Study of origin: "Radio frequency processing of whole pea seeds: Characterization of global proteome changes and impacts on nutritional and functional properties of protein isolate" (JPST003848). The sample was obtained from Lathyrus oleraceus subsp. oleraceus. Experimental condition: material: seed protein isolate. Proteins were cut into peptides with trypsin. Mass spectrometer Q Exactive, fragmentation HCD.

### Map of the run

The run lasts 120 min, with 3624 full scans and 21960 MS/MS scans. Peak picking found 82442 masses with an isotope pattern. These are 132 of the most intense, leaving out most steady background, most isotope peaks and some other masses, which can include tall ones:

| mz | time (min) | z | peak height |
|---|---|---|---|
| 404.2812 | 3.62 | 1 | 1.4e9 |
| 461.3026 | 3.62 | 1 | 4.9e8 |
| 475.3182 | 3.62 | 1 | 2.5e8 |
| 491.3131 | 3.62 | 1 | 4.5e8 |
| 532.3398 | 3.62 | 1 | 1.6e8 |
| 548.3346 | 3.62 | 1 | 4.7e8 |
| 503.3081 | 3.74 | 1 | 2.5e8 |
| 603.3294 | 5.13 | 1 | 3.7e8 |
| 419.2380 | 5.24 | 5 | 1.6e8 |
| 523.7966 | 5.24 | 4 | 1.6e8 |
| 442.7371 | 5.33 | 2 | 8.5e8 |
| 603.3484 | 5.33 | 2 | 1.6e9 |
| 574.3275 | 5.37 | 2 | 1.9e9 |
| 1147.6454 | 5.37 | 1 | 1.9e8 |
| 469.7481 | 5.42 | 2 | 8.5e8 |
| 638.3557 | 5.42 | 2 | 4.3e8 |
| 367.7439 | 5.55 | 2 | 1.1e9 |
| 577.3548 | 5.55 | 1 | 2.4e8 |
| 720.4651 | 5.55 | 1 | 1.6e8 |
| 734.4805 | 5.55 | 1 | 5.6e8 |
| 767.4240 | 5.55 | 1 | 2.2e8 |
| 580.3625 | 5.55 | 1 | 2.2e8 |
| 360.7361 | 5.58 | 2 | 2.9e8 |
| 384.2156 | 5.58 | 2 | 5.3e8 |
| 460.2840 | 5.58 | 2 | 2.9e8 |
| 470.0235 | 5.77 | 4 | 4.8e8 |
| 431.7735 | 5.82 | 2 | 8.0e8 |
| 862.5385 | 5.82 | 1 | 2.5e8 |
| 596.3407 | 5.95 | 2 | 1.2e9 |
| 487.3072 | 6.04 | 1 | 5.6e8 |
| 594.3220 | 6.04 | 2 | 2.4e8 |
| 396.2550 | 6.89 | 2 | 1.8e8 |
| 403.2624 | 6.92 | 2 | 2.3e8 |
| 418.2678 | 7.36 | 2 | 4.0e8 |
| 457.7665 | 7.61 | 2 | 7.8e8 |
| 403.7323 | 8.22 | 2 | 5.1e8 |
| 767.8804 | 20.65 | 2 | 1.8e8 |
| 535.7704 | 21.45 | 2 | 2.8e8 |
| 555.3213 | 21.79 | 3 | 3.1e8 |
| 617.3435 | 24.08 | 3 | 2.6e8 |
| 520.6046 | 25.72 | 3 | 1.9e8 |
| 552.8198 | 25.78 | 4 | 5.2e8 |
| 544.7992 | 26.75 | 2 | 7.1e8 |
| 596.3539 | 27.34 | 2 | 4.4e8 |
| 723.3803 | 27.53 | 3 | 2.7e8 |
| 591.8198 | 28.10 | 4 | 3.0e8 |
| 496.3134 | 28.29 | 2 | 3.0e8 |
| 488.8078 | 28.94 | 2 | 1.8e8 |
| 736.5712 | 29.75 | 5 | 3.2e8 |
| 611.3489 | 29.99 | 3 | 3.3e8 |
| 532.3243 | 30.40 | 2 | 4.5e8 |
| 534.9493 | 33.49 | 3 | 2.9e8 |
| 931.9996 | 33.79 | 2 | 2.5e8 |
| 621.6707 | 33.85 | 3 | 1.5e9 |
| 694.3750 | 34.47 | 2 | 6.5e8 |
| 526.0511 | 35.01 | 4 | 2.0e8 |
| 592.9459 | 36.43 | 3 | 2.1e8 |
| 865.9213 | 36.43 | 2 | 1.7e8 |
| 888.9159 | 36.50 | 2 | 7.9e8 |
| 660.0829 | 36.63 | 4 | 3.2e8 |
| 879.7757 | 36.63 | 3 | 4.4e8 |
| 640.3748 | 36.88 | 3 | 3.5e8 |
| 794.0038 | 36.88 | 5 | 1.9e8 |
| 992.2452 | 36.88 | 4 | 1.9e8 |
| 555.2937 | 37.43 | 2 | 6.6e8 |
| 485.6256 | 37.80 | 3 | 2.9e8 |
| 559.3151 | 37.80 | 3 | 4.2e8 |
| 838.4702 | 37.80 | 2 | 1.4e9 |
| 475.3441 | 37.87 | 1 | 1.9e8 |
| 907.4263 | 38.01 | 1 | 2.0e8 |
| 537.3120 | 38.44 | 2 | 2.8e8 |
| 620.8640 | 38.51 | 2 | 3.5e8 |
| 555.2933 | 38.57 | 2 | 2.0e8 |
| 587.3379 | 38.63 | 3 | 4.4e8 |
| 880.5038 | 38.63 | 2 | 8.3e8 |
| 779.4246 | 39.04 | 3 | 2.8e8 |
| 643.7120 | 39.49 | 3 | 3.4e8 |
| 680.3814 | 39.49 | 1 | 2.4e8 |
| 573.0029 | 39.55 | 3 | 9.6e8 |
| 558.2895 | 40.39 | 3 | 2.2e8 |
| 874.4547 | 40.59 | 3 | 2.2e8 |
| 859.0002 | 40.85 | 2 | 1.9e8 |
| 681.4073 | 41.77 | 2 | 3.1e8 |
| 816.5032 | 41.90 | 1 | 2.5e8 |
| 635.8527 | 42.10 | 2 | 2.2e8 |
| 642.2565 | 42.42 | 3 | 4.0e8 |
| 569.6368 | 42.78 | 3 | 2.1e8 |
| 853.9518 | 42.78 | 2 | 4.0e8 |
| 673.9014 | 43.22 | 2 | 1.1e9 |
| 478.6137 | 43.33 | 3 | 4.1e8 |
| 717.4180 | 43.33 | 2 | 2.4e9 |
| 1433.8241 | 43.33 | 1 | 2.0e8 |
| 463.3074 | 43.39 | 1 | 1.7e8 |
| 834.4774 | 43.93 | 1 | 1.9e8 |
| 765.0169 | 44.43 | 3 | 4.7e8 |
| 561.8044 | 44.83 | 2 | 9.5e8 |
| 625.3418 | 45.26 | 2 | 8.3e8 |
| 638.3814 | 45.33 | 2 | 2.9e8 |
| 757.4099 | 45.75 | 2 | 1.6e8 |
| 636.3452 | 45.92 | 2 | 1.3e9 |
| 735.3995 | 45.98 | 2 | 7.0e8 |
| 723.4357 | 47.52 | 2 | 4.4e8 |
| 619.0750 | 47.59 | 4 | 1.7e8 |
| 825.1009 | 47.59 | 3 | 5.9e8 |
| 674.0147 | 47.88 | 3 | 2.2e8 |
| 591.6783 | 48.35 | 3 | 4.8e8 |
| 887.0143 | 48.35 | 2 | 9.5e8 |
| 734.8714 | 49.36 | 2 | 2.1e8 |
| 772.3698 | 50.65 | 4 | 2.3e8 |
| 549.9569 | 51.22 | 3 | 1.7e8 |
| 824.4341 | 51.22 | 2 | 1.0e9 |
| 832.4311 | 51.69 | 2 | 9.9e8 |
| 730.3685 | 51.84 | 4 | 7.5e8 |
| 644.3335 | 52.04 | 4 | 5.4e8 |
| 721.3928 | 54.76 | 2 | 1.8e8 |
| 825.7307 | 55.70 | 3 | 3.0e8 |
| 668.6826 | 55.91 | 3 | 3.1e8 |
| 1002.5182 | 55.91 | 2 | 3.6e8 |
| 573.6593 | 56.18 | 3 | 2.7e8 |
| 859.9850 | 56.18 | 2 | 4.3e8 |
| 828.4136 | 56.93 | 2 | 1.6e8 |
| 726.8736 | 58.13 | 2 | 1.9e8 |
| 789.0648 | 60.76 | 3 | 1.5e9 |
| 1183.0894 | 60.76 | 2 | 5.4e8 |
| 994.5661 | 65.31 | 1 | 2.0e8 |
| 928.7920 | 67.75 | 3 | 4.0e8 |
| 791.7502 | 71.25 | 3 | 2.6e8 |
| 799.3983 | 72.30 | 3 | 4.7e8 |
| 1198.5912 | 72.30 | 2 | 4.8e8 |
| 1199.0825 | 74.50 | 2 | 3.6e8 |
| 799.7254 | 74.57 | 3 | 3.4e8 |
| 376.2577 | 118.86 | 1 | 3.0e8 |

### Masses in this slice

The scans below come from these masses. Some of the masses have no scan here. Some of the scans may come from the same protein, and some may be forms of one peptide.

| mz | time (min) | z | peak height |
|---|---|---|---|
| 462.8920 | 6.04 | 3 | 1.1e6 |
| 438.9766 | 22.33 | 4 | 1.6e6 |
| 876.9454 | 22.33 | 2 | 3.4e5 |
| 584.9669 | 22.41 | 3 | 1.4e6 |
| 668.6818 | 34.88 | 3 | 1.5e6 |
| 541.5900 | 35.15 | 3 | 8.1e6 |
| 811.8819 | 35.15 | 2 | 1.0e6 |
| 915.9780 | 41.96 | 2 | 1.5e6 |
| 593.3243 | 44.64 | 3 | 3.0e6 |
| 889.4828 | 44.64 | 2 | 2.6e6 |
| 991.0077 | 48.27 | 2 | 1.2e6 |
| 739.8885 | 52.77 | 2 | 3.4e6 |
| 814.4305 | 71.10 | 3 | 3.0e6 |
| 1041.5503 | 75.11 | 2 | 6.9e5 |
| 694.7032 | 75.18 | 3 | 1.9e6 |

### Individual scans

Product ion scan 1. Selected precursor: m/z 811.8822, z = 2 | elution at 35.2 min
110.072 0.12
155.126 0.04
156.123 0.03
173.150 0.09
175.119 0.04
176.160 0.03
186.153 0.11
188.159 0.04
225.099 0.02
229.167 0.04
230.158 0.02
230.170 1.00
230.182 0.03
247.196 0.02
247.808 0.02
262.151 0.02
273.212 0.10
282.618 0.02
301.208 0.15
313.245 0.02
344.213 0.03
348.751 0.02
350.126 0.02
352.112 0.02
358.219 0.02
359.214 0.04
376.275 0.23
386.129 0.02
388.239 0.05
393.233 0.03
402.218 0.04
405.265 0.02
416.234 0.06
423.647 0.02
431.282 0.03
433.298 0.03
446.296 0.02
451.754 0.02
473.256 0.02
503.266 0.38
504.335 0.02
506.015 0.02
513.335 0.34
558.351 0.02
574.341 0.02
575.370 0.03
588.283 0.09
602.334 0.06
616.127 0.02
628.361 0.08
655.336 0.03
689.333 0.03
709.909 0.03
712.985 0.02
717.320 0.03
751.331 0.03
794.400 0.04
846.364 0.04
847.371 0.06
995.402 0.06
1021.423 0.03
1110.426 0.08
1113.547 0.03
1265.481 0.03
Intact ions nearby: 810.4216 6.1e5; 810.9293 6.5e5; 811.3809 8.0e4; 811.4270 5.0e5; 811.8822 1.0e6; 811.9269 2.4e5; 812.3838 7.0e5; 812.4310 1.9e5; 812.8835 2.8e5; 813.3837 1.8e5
Peptide call: [+229.1629]-ASDVC[+45.9877]EDDHK[+229.1629]
Probability correct: 0.90
Alternative assignments: none
Ion assignments:
110.07  imm. H
230.17  tag ion
273.21  a1
301.21  b1
376.28  y1
388.24  b2
503.27  b3
513.34  y2
574.34  a4
602.33  b4
628.36  y3
751.33  b5
995.40  b7
1021.42  y6
1110.43  b8

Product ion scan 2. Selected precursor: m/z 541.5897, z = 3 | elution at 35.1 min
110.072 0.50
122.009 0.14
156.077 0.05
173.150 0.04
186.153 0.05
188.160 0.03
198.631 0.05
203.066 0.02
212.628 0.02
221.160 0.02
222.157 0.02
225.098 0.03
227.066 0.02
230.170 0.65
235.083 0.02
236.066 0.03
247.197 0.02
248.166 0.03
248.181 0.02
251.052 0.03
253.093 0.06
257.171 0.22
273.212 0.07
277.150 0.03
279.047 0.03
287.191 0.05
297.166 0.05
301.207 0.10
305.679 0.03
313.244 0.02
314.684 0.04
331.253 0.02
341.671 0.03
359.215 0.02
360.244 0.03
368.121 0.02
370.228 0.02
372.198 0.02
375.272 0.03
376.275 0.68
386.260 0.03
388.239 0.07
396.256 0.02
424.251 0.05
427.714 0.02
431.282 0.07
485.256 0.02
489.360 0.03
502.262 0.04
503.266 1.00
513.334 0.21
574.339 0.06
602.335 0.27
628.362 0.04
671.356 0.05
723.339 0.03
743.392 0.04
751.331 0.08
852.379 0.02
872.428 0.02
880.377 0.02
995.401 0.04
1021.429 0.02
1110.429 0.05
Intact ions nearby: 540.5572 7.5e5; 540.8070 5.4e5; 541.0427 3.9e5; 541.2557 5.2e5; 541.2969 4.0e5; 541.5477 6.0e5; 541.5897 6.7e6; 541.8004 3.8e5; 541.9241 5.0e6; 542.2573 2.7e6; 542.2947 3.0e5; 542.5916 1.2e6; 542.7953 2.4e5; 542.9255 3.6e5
The same neutral mass as scan 1, in a different charge state and at about the same time. Shared peaks include scan 1's b4, b5, b7, b8, y1, y2, y3 and y6.
Peptide call: [+229.1629]-ASDVC[+45.9877]EDDHK[+229.1629]
Probability correct: 0.90
Alternative assignments: none
Ion assignments:
110.07  imm. H
203.07  internal SD
225.10  internal DH-CO
230.17  tag ion
251.05  internal C[+45.9877]E-CO
253.09  internal DH
257.17  y2^2+
273.21  a1
279.05  internal C[+45.9877]E
301.21  b1
305.68  y3-H2O^2+
314.68  y3^2+
360.24  a2
368.12  internal DDH
370.23  b2-H2O
372.20  y4^2+
376.28  y1
388.24  b2
427.71  y5-H2O^2+
485.26  b3-H2O
503.27  b3
513.33  y2
574.34  a4
602.34  b4
628.36  y3
723.34  a5
743.39  y4
751.33  b5
852.38  a6
872.43  y5
880.38  b6
995.40  b7
1021.43  y6
1110.43  b8

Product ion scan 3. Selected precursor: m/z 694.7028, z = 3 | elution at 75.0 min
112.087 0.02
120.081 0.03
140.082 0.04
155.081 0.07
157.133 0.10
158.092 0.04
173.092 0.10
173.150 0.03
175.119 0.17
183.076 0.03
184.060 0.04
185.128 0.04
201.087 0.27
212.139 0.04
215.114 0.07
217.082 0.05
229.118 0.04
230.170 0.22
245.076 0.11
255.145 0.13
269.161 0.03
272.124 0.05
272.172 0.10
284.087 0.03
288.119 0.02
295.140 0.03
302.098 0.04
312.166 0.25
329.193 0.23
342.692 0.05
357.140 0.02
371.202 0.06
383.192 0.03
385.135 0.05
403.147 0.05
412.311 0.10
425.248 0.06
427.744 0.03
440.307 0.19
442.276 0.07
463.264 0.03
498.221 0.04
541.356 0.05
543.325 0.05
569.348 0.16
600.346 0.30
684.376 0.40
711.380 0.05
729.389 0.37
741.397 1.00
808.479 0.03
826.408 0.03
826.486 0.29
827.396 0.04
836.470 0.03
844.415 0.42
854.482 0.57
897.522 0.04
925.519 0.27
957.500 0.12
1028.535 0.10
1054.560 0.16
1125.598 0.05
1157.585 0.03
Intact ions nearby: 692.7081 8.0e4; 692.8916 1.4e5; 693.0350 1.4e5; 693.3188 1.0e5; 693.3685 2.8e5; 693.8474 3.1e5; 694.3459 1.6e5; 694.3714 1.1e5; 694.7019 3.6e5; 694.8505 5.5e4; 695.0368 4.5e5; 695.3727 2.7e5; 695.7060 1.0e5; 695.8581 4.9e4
Peptide call: [TMT6plex]-PLEDGLAEAIDEGTIGPR
Probability correct: 0.99
Alternative assignments: none
Ion assignments:
112.09  imm. R-NH3
155.08  internal GP
157.13  internal LA-CO
158.09  y1-NH3
173.09  internal AE-CO
175.12  y1
183.08  internal AE-H2O
185.13  internal LA
201.09  internal AE
217.08  internal ED-CO
229.12  internal ID
230.17  tag ion
245.08  internal ED
255.15  y2-NH3
272.12  internal AEA
272.17  y2
284.09  internal EDG-H2O
288.12  internal EGT
302.10  internal EDG
312.17  y3-NH3
329.19  y3
403.15  internal DEGT
412.31  a2
425.25  y4-NH3
440.31  b2
442.28  y4
541.36  a3
543.33  y5
569.35  b3
600.35  y6
684.38  b4
711.38  y7-H2O
729.39  y7
741.40  b5
826.41  y8-H2O
826.49  a6
827.40  y8-NH3
836.47  b6-H2O
844.42  y8
854.48  b6
897.52  a7
925.52  b7
957.50  y9
1028.54  y10
1054.56  b8
1125.60  b9
1157.59  y11

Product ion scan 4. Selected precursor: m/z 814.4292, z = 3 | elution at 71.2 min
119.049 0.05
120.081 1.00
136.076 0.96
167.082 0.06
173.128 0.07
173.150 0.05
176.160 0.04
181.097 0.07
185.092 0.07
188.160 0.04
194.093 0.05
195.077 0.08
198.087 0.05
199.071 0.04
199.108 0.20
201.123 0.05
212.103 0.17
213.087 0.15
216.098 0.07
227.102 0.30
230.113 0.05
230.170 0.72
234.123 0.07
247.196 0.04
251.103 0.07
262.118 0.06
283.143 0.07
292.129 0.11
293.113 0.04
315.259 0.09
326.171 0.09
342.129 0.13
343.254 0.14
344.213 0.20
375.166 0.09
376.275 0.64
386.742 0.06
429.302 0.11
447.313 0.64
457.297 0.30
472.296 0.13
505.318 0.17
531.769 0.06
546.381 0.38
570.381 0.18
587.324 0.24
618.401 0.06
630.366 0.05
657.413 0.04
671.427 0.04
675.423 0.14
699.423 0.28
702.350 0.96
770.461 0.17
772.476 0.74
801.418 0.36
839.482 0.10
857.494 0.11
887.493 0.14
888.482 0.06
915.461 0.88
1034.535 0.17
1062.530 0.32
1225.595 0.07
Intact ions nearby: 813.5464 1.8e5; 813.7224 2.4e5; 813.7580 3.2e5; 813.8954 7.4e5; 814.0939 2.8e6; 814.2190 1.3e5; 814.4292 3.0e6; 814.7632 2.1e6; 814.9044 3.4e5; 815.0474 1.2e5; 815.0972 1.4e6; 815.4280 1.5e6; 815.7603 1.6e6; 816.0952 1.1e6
Peptide call: [TMT6plex]-LEDDVNFYQTVDPEVAK[TMT6plex] via the M+1 peak
Probability correct: 0.99
Alternative assignments: none
Ion assignments:
120.08  imm. F
136.08  imm. Y
173.13  internal TV-CO
185.09  internal DP-CO
199.11  internal PE-CO
201.12  internal TV
212.10  internal QT-H2O
213.09  internal DP
227.10  internal PE
230.11  internal QT
230.17  tag ion
234.12  internal NF-CO
262.12  internal NF
292.13  internal YQ
315.26  a1
326.17  internal PEV
342.13  internal DPE
343.25  b1
376.28  y1
386.74  y5^2+
429.30  y2-H2O
447.31  y2
472.30  b2
546.38  y3
587.32  b3
657.41  y4-H2O
675.42  y4
702.35  b4
772.48  y5
801.42  b5
915.46  b6
1034.54  a7
1062.53  b7
1225.60  b8

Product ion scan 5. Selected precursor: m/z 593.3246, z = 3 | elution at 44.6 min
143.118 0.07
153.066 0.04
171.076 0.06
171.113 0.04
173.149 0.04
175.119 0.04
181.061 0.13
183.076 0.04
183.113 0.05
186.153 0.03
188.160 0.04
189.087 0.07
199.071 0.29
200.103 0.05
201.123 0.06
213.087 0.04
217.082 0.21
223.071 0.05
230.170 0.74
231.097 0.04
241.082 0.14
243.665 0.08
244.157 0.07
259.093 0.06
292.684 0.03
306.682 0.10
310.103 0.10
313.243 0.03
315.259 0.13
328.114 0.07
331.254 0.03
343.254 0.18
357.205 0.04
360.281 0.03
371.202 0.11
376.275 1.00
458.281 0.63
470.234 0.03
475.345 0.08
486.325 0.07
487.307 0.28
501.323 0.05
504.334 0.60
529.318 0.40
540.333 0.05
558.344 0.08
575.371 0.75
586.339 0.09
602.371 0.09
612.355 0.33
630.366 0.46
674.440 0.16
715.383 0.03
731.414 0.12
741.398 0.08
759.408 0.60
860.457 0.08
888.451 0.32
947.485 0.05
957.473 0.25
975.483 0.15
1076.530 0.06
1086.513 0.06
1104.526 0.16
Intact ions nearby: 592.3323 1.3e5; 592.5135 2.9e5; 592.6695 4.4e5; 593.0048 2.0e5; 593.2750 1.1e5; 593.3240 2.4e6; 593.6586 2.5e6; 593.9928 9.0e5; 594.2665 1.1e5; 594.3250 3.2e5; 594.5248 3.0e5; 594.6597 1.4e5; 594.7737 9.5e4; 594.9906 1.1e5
Peptide call: [TMT6plex]-IDATEESEVAQK[TMT6plex]
Probability correct: 0.99
Alternative assignments: none
Ion assignments:
143.12  internal VA-CO
171.11  internal VA
189.09  internal ES-CO
199.07  internal ES-H2O
200.10  internal AQ
213.09  internal TE-H2O
217.08  internal ES
230.17  tag ion
231.10  internal TE
241.08  internal EE-H2O
244.16  y2-NH3^2+
259.09  internal EE
315.26  a1
343.25  b1
376.28  y1
458.28  b2
486.33  y2-H2O
487.31  y2-NH3
501.32  a3
504.33  y2
529.32  b3
558.34  y3-NH3
575.37  y3
602.37  a4
612.36  b4-H2O
630.37  b4
674.44  y4
731.41  a5
741.40  b5-H2O
759.41  b5
860.46  a6
888.45  b6
947.49  a7
957.47  b7-H2O
975.48  b7
1076.53  a8
1086.51  b8-H2O
1104.53  b8

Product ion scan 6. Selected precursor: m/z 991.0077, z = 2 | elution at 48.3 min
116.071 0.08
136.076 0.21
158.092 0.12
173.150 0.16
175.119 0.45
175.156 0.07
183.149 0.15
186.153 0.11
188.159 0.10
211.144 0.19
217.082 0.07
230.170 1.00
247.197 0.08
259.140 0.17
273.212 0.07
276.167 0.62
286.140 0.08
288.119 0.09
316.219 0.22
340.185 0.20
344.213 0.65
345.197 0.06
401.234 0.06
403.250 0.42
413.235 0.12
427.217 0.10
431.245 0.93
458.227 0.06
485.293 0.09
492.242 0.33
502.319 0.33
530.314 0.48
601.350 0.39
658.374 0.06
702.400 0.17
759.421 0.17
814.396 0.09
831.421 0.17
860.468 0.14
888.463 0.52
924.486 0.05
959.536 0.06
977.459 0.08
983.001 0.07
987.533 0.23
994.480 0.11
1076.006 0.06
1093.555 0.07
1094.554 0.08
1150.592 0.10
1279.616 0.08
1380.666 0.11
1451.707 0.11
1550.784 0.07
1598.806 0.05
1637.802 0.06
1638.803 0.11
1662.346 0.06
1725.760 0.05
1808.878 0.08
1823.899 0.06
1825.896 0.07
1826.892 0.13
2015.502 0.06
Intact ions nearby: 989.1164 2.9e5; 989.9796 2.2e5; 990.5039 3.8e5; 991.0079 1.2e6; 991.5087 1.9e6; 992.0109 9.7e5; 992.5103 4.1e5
Peptide call: [TMT6plex]-NSVATGEVYPLESETR
Probability correct: 0.99
Alternative assignments: none
Ion assignments:
136.08  imm. Y
158.09  y1-NH3
175.12  y1
183.15  internal PL-CO
211.14  internal PL
217.08  internal ES
230.17  tag ion
259.14  y2-NH3
276.17  y2
286.14  internal GEV
288.12  internal TGE
316.22  a1
340.19  internal PLE
344.21  b1
403.25  a2
413.24  b2-H2O
427.22  internal PLES
431.25  b2
492.24  y4
502.32  a3
530.31  b3
601.35  b4
702.40  b5
759.42  b6
814.40  y7-NH3
831.42  y7
860.47  a7
888.46  b7
959.54  a8
977.46  y8-NH3
987.53  b8
994.48  y8
1093.56  y9
1094.55  y9 13C
1150.59  b9
1279.62  y11
1380.67  y12
1451.71  y13
1550.78  y14
1637.80  y15
1638.80  y15 13C

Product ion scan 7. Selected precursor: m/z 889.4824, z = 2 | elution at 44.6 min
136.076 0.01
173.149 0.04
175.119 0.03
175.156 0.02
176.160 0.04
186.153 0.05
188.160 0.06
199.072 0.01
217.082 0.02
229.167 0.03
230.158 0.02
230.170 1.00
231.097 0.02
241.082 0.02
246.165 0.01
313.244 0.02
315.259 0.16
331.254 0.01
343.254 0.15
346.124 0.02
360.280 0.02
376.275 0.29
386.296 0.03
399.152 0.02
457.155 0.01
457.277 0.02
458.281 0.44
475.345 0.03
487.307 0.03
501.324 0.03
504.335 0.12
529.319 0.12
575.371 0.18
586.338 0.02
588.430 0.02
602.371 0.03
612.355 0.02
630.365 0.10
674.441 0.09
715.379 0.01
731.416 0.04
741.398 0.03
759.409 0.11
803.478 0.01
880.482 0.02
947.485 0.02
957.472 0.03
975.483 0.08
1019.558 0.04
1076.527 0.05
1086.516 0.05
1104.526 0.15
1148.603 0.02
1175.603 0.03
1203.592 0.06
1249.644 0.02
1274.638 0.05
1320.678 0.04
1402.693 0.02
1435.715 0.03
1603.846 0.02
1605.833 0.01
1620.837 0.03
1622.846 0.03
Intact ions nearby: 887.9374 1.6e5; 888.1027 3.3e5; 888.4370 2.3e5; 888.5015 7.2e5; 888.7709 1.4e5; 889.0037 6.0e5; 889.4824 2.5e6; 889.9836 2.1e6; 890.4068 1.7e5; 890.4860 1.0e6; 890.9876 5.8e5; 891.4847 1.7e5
Same neutral mass as scan 5, in a different charge state and at about the same time. Shared peaks include scan 5's b4, b5, b7, b8, y1, y2, y3 and y4.
Peptide call: [TMT6plex]-IDATEESEVAQK[TMT6plex]
Probability correct: 0.99
Alternative assignments: none
Ion assignments:
199.07  internal ES-H2O
217.08  internal ES
230.17  tag ion
231.10  internal TE
315.26  a1
343.25  b1
346.12  internal EES
376.28  y1
458.28  b2
487.31  y2-NH3
501.32  a3
504.34  y2
529.32  b3
575.37  y3
602.37  a4
612.36  b4-H2O
630.37  b4
674.44  y4
731.42  a5
741.40  b5-H2O
759.41  b5
803.48  y5
880.48  parent-H2O^2+
947.49  a7
957.47  b7-H2O
975.48  b7
1019.56  y7
1076.53  a8
1086.52  b8-H2O
1104.53  b8
1148.60  y8
1175.60  a9
1203.59  b9
1249.64  y9
1274.64  b10
1320.68  y10
1402.69  b11
1435.72  y11

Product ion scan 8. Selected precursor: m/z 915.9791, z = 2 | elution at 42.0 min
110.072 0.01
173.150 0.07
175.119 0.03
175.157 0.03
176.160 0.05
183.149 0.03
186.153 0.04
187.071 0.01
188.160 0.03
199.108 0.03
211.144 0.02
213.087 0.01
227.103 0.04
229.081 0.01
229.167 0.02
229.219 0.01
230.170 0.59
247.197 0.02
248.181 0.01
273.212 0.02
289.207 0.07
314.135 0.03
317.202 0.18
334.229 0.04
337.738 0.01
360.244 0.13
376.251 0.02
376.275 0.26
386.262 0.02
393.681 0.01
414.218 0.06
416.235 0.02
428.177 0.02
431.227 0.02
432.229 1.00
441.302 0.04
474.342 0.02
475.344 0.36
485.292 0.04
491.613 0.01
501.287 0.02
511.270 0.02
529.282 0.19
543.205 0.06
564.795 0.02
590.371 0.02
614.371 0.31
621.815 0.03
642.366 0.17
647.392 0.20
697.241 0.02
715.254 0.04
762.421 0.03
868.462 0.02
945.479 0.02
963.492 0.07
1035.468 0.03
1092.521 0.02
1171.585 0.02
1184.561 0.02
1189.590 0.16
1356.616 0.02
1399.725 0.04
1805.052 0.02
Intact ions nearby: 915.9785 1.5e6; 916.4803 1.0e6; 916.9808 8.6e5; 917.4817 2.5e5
Peptide call: [TMT6plex]-SDPIPESNDGDVK[TMT6plex]
Probability correct: 0.99
Alternative assignments: none
Ion assignments:
183.15  internal PI-CO
199.11  internal PE-CO
211.14  internal PI
213.09  internal DP
227.10  internal PE
230.17  tag ion
289.21  a1
314.14  internal PES
317.20  b1
376.28  y1
414.22  b2-H2O
428.18  internal PESN
432.23  b2
475.34  y2
501.29  a3
511.27  b3-H2O
529.28  b3
543.21  internal PESND
590.37  y3
614.37  a4
642.37  b4
647.39  y4
762.42  y5
868.46  b6
945.48  y7-H2O
963.49  y7
1171.59  y9-H2O
1184.56  b9
1189.59  y9
1356.62  b11
1399.73  y11

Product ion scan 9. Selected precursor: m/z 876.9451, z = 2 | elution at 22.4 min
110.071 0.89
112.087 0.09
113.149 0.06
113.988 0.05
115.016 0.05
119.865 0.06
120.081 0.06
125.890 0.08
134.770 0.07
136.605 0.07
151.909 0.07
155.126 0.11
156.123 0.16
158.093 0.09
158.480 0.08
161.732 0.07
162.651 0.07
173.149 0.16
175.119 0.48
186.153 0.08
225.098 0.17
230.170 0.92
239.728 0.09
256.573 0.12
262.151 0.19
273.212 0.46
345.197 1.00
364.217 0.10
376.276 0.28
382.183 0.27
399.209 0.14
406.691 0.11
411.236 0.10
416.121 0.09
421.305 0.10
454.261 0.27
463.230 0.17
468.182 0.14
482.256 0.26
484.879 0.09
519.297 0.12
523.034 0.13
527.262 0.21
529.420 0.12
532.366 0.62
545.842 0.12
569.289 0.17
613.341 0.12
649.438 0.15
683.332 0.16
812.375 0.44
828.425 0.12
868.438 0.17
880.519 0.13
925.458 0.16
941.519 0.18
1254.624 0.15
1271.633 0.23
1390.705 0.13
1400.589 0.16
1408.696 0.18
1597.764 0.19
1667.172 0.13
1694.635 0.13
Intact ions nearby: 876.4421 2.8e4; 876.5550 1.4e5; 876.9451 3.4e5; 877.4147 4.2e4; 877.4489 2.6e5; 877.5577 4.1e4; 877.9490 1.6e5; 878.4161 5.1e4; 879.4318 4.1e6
Peptide call: [TMT6plex]-DHSNELQSTLHSR
Probability correct: 0.99
Alternative assignments: none
Ion assignments:
110.07  imm. H
112.09  imm. R-NH3
158.09  y1-NH3
175.12  y1
225.10  internal HS
230.17  tag ion
262.15  y2
345.20  b1
382.18  y3-NH3
399.21  y3
454.26  a2
463.23  b6^2+
468.18  internal HSNE
482.26  b2
527.26  b7^2+
569.29  b3
613.34  y5
683.33  b4
812.38  b5
828.43  y7
868.44  parent-NH3^2+
925.46  b6
941.52  y8
1271.63  y11
1408.70  y12

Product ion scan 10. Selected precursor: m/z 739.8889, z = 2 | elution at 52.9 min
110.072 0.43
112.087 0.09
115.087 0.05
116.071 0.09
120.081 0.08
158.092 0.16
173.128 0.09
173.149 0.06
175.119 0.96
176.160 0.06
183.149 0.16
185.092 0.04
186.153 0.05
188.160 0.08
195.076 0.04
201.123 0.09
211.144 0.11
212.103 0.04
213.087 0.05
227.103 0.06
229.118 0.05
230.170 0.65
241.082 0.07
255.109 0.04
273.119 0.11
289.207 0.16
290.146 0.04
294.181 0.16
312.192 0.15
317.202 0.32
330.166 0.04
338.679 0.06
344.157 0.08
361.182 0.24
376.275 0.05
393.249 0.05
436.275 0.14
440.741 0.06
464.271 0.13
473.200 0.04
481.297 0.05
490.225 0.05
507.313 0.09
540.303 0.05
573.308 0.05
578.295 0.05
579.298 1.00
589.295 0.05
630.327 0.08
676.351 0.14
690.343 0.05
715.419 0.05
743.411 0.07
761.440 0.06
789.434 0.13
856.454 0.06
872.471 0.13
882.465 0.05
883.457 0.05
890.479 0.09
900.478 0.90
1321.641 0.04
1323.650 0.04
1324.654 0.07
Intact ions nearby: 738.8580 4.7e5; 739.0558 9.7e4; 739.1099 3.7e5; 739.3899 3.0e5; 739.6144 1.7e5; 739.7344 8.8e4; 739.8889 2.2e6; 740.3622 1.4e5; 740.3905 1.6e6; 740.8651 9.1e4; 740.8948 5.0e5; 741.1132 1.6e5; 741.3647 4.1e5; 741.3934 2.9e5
Peptide call: [TMT6plex]-SFDPITVEADR
Probability correct: 0.99
Alternative assignments: none
Ion assignments:
112.09  imm. R-NH3
120.08  imm. F
158.09  y1-NH3
173.13  internal TV-CO
175.12  y1
183.15  internal PI-CO
185.09  internal DP-CO
201.12  internal TV
211.14  internal PI
213.09  internal DP
229.12  internal VE
230.17  tag ion
273.12  y2-NH3
289.21  a1
290.15  y2
294.18  internal PIT-H2O
312.19  internal PIT
317.20  b1
330.17  internal TVE
344.16  y3-NH3
361.18  y3
436.28  a2
464.27  b2
473.20  y4-NH3
490.23  y4
540.30  internal PITVE
579.30  b3
589.30  y5
676.35  b4
690.34  y6
761.44  a5
789.43  b5
872.47  b6-H2O
882.47  y8-H2O
883.46  y8-NH3
890.48  b6
900.48  y8

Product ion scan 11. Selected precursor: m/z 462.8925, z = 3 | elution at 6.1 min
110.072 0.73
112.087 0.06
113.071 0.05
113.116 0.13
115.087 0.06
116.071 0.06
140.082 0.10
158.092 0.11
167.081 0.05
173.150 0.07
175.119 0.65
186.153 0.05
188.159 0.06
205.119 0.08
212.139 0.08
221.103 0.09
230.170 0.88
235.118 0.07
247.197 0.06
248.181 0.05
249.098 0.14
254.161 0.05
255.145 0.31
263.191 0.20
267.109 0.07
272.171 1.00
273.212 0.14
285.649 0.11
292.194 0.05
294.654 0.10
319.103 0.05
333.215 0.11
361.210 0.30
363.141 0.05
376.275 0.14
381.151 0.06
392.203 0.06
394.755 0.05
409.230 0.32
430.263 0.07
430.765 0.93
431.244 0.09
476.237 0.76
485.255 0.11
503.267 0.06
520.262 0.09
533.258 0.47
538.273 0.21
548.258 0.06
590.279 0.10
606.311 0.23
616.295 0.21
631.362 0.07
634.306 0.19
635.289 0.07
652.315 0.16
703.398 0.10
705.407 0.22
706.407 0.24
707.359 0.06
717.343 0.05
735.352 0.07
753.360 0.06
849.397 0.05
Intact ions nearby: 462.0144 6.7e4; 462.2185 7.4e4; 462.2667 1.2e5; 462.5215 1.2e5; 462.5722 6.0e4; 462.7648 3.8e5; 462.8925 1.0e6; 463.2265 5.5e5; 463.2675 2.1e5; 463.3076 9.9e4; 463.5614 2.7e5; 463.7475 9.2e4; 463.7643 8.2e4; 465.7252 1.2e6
Peptide call: [TMT6plex]-MDGTTNEHPR
Probability correct: 0.99
Alternative assignments: none
Ion assignments:
110.07  imm. H
112.09  imm. R-NH3
158.09  y1-NH3
175.12  y1
205.12  y3^2+
230.17  tag ion
235.12  internal HP
249.10  internal EH-H2O
254.16  y2-H2O
255.15  y2-NH3
267.11  internal EH
272.17  y2
333.22  a1
361.21  b1
363.14  internal NEH-H2O
381.15  internal NEH
392.20  y3-NH3
409.23  y3
476.24  b2
520.26  y4-H2O
533.26  b3
538.27  y4
606.31  a4
616.30  b4-H2O
634.31  b4
635.29  y5-NH3
652.32  y5
707.36  a5
717.34  b5-H2O
735.35  b5
753.36  y6
849.40  b6

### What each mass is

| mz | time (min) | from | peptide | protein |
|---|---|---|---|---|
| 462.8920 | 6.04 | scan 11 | [TMT6plex]-MDGTTNEHPR | Protein disulfide-isomerase (A0A9D4X3V5) |
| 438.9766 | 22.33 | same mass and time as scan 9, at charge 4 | [TMT6plex]-DHSNELQSTLHSR | CBS domain-containing protein (A0A9D4X4N2) |
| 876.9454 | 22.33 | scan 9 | [TMT6plex]-DHSNELQSTLHSR | CBS domain-containing protein (A0A9D4X4N2) |
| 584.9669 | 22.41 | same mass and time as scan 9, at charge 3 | [TMT6plex]-DHSNELQSTLHSR | CBS domain-containing protein (A0A9D4X4N2) |
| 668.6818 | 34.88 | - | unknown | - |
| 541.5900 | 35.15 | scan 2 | [+229.1629]-ASDVC[+45.9877]EDDHK[+229.1629] | CBS domain-containing protein (A0A9D4X4N2) |
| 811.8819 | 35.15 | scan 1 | [+229.1629]-ASDVC[+45.9877]EDDHK[+229.1629] | CBS domain-containing protein (A0A9D4X4N2) |
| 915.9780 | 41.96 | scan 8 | [TMT6plex]-SDPIPESNDGDVK[TMT6plex] | Protein disulfide-isomerase (A0A9D4X3V5) |
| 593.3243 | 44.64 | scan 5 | [TMT6plex]-IDATEESEVAQK[TMT6plex] | Protein disulfide-isomerase (A0A9D4X3V5) |
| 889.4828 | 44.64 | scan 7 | [TMT6plex]-IDATEESEVAQK[TMT6plex] | Protein disulfide-isomerase (A0A9D4X3V5) |
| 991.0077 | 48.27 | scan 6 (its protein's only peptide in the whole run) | [TMT6plex]-NSVATGEVYPLESETR | 3-isopropylmalate dehydratase (A0A9D5A355) (rests on one peptide) |
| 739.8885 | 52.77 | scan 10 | [TMT6plex]-SFDPITVEADR | Protein disulfide-isomerase (A0A9D4X3V5) |
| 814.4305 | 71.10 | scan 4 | [TMT6plex]-LEDDVNFYQTVDPEVAK[TMT6plex] via the M+1 peak | Protein disulfide-isomerase (A0A9D4X3V5) |
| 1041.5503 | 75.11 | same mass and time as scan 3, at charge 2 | [TMT6plex]-PLEDGLAEAIDEGTIGPR | a variant or close relative of Pre-tRNA nuclear export protein (A0A9D5BB72) |
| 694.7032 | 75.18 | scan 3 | [TMT6plex]-PLEDGLAEAIDEGTIGPR | a variant or close relative of Pre-tRNA nuclear export protein (A0A9D5BB72) |

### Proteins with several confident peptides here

- Scans 1, 2 and 9: 2 peptides of CBS domain-containing protein (KIW84_058323, A0A9D4X4N2). These scans cover residues 205-217 and 258-267 of its 387 residues.
- Scans 4, 5, 7, 8, 10 and 11: 5 peptides of Protein disulfide-isomerase (KIW84_057702, A0A9D4X3V5). These scans cover residues 135-146, 228-244, 408-420, 475-484 and 502-512 of its 568 residues.